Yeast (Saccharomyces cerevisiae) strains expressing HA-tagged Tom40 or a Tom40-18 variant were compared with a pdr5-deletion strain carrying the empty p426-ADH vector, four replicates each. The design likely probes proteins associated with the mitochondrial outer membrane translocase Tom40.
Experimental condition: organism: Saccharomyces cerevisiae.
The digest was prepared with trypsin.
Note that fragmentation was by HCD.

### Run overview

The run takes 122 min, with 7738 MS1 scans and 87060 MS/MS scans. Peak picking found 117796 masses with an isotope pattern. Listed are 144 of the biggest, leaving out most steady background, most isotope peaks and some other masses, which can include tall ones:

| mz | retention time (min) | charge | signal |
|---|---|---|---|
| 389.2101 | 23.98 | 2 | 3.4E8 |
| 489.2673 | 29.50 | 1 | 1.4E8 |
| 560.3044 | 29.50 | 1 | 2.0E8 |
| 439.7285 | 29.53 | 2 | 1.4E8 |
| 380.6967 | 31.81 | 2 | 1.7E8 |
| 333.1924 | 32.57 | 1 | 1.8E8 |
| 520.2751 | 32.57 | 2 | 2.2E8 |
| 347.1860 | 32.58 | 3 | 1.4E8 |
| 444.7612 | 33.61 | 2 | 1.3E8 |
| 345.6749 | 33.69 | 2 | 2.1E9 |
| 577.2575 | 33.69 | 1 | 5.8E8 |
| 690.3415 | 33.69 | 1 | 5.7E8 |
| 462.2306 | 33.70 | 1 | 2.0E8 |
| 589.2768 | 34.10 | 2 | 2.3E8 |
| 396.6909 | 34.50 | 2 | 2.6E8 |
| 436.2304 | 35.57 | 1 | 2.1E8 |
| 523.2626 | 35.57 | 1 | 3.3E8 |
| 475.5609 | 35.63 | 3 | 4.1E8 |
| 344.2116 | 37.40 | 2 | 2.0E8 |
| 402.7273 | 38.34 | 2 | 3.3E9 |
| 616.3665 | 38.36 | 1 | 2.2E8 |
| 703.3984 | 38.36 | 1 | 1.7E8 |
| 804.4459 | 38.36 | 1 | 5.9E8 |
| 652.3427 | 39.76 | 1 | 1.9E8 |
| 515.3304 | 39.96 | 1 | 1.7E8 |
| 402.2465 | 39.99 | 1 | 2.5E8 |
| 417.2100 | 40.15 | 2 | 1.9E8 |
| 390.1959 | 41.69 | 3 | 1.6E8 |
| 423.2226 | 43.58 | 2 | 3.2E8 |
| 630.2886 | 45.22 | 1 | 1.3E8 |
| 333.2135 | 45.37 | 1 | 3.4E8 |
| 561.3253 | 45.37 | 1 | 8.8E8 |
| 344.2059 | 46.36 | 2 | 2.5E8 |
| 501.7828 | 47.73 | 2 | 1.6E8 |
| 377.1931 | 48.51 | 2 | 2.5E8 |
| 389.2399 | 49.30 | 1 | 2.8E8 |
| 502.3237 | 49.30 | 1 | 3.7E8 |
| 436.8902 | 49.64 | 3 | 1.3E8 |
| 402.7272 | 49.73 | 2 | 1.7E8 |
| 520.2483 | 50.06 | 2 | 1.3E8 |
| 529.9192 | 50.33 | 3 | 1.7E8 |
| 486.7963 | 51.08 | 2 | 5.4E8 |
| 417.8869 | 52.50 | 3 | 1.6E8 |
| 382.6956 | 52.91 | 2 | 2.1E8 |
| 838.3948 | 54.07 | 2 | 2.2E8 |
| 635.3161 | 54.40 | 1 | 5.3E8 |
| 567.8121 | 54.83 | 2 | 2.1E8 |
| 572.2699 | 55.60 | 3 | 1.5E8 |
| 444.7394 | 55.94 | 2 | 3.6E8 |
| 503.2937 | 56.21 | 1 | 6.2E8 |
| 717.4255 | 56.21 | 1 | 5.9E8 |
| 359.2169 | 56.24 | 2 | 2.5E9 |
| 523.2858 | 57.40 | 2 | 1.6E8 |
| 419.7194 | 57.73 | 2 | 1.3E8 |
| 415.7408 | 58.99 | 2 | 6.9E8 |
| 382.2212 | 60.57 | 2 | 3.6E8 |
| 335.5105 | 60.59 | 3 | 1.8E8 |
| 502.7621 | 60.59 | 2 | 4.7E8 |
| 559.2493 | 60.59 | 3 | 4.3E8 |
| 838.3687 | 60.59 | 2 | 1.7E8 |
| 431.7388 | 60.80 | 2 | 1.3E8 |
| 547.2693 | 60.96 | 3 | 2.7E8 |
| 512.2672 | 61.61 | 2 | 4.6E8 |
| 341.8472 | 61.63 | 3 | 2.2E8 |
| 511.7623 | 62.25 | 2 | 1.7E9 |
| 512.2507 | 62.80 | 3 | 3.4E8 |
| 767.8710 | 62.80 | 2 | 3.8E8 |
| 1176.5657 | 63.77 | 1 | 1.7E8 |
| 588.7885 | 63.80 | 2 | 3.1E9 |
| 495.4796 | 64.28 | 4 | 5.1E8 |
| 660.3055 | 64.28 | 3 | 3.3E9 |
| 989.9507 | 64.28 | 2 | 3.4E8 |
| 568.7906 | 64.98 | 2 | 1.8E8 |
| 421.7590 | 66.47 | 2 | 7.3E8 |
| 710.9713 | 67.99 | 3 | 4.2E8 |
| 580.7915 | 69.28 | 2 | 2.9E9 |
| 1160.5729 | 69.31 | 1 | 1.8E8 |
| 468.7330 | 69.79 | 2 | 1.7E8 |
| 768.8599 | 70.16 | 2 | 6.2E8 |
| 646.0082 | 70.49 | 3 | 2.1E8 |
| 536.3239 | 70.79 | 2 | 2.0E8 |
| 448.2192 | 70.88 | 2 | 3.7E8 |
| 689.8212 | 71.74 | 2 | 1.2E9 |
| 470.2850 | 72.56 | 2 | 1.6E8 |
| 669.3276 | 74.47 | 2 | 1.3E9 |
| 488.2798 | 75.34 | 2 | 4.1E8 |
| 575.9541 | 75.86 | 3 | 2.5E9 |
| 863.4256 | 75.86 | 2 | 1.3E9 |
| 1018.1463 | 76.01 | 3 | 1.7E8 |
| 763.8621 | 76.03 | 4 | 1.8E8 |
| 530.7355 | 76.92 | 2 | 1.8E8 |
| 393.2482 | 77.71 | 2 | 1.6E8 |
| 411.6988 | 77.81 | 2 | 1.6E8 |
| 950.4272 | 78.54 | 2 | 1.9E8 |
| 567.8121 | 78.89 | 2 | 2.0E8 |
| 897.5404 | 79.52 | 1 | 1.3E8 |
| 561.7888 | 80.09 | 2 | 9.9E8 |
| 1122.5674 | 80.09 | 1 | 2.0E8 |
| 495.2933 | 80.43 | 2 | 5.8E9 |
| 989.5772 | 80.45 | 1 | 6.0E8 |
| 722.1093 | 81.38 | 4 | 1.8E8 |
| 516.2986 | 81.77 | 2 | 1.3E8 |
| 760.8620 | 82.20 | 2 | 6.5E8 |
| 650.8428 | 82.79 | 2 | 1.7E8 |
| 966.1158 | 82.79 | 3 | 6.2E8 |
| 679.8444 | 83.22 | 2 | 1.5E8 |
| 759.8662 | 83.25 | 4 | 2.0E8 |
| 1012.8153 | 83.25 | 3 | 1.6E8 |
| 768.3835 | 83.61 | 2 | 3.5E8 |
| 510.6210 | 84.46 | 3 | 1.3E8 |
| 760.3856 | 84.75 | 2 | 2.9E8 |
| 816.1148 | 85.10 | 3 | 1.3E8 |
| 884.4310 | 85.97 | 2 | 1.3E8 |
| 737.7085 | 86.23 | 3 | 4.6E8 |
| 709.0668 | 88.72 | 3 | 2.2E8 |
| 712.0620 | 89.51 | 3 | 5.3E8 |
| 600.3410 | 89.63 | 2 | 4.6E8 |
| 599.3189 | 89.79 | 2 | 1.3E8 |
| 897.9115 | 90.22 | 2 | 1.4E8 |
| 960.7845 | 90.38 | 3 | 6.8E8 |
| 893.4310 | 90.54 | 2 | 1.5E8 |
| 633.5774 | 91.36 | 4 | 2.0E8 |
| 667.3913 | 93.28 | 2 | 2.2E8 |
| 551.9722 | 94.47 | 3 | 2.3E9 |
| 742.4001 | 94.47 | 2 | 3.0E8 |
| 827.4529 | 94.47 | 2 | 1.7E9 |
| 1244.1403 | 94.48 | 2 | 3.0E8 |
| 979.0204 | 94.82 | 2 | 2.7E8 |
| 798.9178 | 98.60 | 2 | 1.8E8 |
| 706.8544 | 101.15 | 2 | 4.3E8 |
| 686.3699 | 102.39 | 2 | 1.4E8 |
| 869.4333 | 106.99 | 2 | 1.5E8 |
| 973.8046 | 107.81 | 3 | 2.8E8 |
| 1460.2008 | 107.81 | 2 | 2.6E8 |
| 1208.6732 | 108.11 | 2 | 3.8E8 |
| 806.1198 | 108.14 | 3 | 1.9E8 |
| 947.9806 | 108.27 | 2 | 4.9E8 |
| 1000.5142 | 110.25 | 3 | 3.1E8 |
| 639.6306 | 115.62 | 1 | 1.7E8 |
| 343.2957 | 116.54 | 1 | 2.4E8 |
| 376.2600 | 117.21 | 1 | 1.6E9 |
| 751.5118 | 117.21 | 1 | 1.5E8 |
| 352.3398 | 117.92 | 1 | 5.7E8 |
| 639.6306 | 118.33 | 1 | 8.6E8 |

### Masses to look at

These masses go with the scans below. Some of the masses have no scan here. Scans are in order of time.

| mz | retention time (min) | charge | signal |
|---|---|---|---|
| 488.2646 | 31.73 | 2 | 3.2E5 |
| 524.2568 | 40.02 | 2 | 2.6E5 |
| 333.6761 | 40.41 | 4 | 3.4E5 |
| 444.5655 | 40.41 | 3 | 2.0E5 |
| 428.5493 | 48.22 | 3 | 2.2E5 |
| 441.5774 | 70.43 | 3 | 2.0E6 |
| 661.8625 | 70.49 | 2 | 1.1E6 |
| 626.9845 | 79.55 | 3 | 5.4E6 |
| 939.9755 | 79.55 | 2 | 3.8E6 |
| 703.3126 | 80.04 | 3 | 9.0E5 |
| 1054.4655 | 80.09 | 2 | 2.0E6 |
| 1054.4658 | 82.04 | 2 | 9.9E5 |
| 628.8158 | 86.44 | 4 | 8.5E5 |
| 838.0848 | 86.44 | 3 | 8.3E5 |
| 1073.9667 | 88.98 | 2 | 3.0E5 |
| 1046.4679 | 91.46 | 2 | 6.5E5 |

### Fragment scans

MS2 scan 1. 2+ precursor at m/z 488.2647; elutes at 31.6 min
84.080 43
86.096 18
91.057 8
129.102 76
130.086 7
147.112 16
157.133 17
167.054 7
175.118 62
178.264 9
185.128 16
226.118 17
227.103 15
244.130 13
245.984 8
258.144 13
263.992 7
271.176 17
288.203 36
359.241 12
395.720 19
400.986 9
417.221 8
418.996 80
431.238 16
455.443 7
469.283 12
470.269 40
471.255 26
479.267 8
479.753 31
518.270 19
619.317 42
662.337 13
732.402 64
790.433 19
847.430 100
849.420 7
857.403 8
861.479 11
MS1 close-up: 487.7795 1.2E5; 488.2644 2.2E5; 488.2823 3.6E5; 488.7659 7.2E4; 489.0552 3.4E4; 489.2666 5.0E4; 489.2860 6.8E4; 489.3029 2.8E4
Assignments: 175.12 y1 +R, 417.22 y3 +NQ, 518.27 y4 +T, 619.32 y5 +T, 732.40 y6 +L, 847.43 y7 +D, 244.13 b2 +KD, 226.12 b2-H2O, 227.10 b2-NH3, 479.75 p-NH3²⁺, 84.08 immonium K-NH3, 86.10 immonium L/I
Interpretation: KDLTTNQR
Conf.: 99%
Other possibilities: n/a

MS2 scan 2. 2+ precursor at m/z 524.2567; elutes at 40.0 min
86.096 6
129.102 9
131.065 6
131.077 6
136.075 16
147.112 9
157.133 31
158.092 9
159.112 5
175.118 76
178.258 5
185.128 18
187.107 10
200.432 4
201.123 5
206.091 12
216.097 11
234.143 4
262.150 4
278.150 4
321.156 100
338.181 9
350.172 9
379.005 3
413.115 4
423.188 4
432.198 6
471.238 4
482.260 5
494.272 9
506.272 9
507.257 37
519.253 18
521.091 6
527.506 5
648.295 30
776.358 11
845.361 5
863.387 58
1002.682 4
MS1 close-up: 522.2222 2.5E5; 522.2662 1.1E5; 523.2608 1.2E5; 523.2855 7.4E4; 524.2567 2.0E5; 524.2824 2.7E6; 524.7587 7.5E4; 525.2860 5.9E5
Assignments: 175.12 y1 +R, 262.15 y2 +S, 519.25 y4 +EQ, 648.30 y5 +E, 776.36 y6 +Q, 863.39 y7 +S, 432.20 y7²⁺, 185.13 b2 +AL, 158.09 y1-NH3, 845.36 y7-H2O, 423.19 y7-H2O²⁺, 157.13 a2, 201.12 int. LS, 216.10 int. SQ, 86.10 immonium L/I
Interpretation: ALSQEEQSR
Conf.: 99%
Other possibilities: n/a

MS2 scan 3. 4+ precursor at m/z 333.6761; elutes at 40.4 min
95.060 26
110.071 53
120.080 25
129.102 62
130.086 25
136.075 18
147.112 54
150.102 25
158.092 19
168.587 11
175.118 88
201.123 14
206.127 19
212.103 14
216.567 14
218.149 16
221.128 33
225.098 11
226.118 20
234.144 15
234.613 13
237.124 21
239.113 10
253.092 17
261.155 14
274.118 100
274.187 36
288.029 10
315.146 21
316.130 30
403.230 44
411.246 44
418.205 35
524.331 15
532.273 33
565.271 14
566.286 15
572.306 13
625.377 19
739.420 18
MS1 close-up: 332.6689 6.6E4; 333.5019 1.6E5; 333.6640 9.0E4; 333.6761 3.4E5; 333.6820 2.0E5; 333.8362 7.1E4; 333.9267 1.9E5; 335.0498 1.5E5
Assignments: 175.12 y1 +R, 274.19 y2 +V, 411.25 y3 +H, 206.13 y3²⁺, 524.33 y4 +L, 625.38 y5 +T, 739.42 y6 +N, 158.09 y1-NH3, 226.12 b2-H2O, 110.07 immonium H
Interpretation: DKDHPNTLHVR
Conf.: 98%
Other possibilities: n/a

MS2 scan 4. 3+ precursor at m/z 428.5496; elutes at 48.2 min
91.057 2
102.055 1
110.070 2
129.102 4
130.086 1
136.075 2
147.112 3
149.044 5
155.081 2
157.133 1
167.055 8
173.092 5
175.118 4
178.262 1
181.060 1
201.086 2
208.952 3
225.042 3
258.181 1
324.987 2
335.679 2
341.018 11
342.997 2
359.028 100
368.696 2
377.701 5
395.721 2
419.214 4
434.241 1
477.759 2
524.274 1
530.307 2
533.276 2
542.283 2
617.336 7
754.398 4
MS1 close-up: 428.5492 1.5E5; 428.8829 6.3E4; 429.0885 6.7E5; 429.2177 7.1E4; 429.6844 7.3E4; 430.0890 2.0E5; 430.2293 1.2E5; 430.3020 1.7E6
Assignments: 175.12 y1 +R, 530.31 y5, 617.34 y6 +S, 754.40 y7 +H, 377.70 y7²⁺, 434.24 y8²⁺ +I, 477.76 y9²⁺ +S, 542.28 y10²⁺ +E, 201.09 b2 +AE, 368.70 y7-H2O²⁺, 533.28 y10-H2O²⁺, 173.09 a2, 102.06 immonium E, 110.07 immonium H
Interpretation: AEESIHSGNALR
Conf.: 99%
Other possibilities: n/a

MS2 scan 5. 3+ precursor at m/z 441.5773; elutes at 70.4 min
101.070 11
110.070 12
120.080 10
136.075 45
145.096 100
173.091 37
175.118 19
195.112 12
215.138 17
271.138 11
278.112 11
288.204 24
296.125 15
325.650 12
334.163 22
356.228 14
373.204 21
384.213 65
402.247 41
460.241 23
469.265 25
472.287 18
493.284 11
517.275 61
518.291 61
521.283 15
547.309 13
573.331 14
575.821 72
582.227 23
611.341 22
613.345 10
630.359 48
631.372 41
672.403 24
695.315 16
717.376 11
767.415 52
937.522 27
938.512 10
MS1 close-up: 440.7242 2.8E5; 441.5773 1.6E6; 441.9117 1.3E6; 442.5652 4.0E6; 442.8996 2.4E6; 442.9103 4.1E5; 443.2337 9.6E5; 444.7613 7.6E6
Assignments: 175.12 y1 +R, 288.20 y2 +I, 402.25 y3 +N, 517.28 y4 +N(+0.98), 630.36 y5 +I, 767.42 y6 +H, 384.21 y6²⁺, 937.52 y8 +GL, 469.27 y8²⁺, 547.31 y10²⁺ +GV, 575.82 y11²⁺ +G, 611.34 y12²⁺ +A, 173.09 b2 +TA, 145.10 a2, 271.14 int. GGVG, 110.07 immonium H
Interpretation: TAGGVGLHIN(+0.98)NIR
Conf.: 95%
Other possibilities: n/a

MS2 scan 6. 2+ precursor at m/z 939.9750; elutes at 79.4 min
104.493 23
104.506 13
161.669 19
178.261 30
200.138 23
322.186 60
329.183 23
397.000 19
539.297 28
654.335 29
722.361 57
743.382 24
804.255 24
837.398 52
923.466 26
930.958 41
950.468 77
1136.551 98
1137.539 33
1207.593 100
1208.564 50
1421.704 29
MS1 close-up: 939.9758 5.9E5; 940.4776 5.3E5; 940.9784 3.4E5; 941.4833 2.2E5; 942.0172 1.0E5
Assignments: 722.36 y7, 837.40 y8 +D, 950.47 y9 +L, 1136.55 y10 +W, 1207.59 y11 +A, 1421.70 y13 +TI, 200.14 b2 +KA, 329.18 b3 +E, 743.38 b7, 654.34 b6-H2O, 930.96 p-H2O²⁺
Interpretation: KAEETIAWLDSNTTATK
Conf.: 99%
Other possibilities: n/a

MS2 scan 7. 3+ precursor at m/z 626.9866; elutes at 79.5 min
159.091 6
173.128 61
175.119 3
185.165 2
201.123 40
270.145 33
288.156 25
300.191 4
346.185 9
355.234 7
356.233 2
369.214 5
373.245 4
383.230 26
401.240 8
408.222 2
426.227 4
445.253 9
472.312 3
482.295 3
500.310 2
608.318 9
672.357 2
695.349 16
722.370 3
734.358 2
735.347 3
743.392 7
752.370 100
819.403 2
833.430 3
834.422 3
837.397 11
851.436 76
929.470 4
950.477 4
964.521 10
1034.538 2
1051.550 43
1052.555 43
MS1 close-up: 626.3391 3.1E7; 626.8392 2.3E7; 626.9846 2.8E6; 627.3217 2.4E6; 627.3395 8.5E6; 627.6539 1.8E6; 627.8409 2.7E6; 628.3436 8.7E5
The same neutral mass as scan 6, at another charge and at about the same time. Shared peaks include scan 6's b7, y7, y8 and y9.
Assignments: 722.37 y7, 837.40 y8 +D, 950.48 y9 +L, 672.36 b6, 743.39 b7 +A, 929.47 b8 +W, 159.09 immonium W
Interpretation: KAEETIAWLDSNTTATK
Conf.: 90%
Other possibilities: n/a

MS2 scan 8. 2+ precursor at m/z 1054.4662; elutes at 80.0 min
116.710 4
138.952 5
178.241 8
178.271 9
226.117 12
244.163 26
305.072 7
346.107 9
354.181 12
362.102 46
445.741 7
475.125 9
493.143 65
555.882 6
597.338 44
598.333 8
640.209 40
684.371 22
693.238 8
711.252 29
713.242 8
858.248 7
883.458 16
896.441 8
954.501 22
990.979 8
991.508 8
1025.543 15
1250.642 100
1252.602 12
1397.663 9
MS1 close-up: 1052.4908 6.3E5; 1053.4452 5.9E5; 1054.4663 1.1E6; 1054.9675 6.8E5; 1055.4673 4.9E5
Assignments: 244.16 y2 +PK, 597.34 y5 +PQQ, 684.37 y6 +S, 883.46 y9 +GAA, 954.50 y10 +A, 1025.54 y11 +A, 1250.64 y14 +PGA, 1397.66 y15 +M(+15.99), 362.10 b3 +(+42.01)-M(+15.99)DG, 493.14 b4 +M, 640.21 b5 +F, 711.25 b6 +A, 475.13 b4-H2O, 693.24 b6-H2O, 226.12 int. PQ
Interpretation: (+42.01)-M(+15.99)DGMFAM(+15.99)PGAAAGAASPQQPK
Conf.: 95%
Other possibilities: n/a

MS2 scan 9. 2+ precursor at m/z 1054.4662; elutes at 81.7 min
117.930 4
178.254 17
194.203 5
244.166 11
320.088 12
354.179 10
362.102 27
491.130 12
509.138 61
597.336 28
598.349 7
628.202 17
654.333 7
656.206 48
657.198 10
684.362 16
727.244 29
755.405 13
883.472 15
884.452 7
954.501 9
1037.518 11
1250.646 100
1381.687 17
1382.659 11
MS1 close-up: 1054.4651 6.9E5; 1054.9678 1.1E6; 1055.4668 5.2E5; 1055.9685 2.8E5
The same precursor as scan 8, but 2 min later. A modification may sit on another residue here, which would move the fragments between the two sites. The peaks in common include scan 8's b3, y2, y5, y6, y9, y10 and y14.
Assignments: 244.17 y2 +PK, 597.34 y5 +PQQ, 684.36 y6 +S, 755.41 y7 +A, 883.47 y9 +GA, 954.50 y10 +A, 1250.65 y14, 1381.69 y15 +M, 362.10 b3 +(+42.01)-M(+15.99)DG, 509.14 b4 +M(+15.99), 656.21 b5 +F, 727.24 b6 +A, 491.13 b4-H2O, 354.18 int. PQQ
Interpretation: (+42.01)-M(+15.99)DGM(+15.99)FAMPGAAAGAASPQQPK
Conf.: 99%
Other possibilities: n/a

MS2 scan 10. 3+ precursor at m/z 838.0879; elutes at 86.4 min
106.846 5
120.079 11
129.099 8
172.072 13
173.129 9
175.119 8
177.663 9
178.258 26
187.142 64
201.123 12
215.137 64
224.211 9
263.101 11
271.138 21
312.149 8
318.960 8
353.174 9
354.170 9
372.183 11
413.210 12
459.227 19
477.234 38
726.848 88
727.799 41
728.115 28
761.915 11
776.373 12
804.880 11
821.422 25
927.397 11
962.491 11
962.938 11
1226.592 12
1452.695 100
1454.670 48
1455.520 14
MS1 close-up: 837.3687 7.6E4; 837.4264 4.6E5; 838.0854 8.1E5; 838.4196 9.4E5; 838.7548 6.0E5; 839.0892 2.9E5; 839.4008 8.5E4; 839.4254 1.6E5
Assignments: 413.21 y3 +HEK, 821.42 y7, 1226.59 y11, 1452.70 y13 +PE, 726.85 y13²⁺, 776.37 y14²⁺ +V, 804.88 y15²⁺ +G, 215.14 b2 +TL, 477.23 b4 +FD, 459.23 b4-H2O, 187.14 a2, 172.07 int. NG, 173.13 int. TV-CO, 201.12 int. TV, 263.10 int. FD, 271.14 int. VNG, 372.18 int. TVNG, 120.08 immonium F
Interpretation: TLFDITVNGVPEAGNYHASIHEK
Conf.: 90%
Other possibilities: n/a

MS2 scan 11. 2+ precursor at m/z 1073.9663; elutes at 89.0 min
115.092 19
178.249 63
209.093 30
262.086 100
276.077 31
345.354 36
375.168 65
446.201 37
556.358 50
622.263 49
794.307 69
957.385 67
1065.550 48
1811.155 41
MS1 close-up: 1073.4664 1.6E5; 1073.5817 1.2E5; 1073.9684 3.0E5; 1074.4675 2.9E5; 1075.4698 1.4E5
Assignments: 622.26 y6, 794.31 y8 +GD, 957.39 y9 +Y, 262.09 b2 +NM(+15.99), 375.17 b3 +L, 446.20 b4 +A
Interpretation: NM(+15.99)LATTENWLYGDGDDSTK
Conf.: 90%
Other possibilities: n/a

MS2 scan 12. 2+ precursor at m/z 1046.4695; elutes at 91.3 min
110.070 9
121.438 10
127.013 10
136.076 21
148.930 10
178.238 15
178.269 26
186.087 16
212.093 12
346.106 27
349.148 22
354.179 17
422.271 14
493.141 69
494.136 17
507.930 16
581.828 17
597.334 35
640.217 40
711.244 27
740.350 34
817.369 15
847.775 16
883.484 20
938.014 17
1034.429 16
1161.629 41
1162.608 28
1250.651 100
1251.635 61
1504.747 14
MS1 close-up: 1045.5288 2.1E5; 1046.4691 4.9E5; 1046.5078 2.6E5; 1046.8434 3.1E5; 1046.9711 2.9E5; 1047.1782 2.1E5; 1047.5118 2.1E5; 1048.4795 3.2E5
Against scan 8, this peptide measures about 15.99 Da lighter. Shared peaks include scan 8's b4, b5, b6, y5 and y14. Moved by the same mass: that scan's b3 to 346.11.
Assignments: 597.33 y5, 1250.65 y14, 346.11 b3 +(+42.01)-MDG, 493.14 b4 +M(+15.99), 640.22 b5 +F, 711.24 b6 +A, 354.18 int. PQQ
Interpretation: (+42.01)-MDGM(+15.99)FAMPGAAAGAASPQQPK
Conf.: 80%
Other possibilities: (+42.01)-M(+15.99)DGMFAMPGAAAGAASPQQPK, probability 10%
The fragments leave the site open.

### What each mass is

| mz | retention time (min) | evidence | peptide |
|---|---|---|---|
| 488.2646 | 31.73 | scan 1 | KDLTTNQR |
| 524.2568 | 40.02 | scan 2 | ALSQEEQSR |
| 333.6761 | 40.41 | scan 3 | DKDHPNTLHVR |
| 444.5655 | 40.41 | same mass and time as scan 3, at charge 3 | DKDHPNTLHVR |
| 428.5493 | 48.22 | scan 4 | AEESIHSGNALR |
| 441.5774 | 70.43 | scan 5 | TAGGVGLHIN(+0.98)NIR |
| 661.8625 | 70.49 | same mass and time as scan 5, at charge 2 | TAGGVGLHIN(+0.98)NIR |
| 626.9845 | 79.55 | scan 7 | KAEETIAWLDSNTTATK |
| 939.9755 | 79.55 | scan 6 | KAEETIAWLDSNTTATK |
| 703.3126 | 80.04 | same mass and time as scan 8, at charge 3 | (+42.01)-M(+15.99)DGMFAM(+15.99)PGAAAGAASPQQPK |
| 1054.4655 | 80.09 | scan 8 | (+42.01)-M(+15.99)DGMFAM(+15.99)PGAAAGAASPQQPK |
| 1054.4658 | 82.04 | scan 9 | (+42.01)-M(+15.99)DGM(+15.99)FAMPGAAAGAASPQQPK |
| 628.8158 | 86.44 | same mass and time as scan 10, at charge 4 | TLFDITVNGVPEAGNYHASIHEK |
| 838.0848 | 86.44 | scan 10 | TLFDITVNGVPEAGNYHASIHEK |
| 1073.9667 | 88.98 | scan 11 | NM(+15.99)LATTENWLYGDGDDSTK |
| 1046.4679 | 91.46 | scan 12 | (+42.01)-MDGM(+15.99)FAMPGAAAGAASPQQPK (site uncertain) |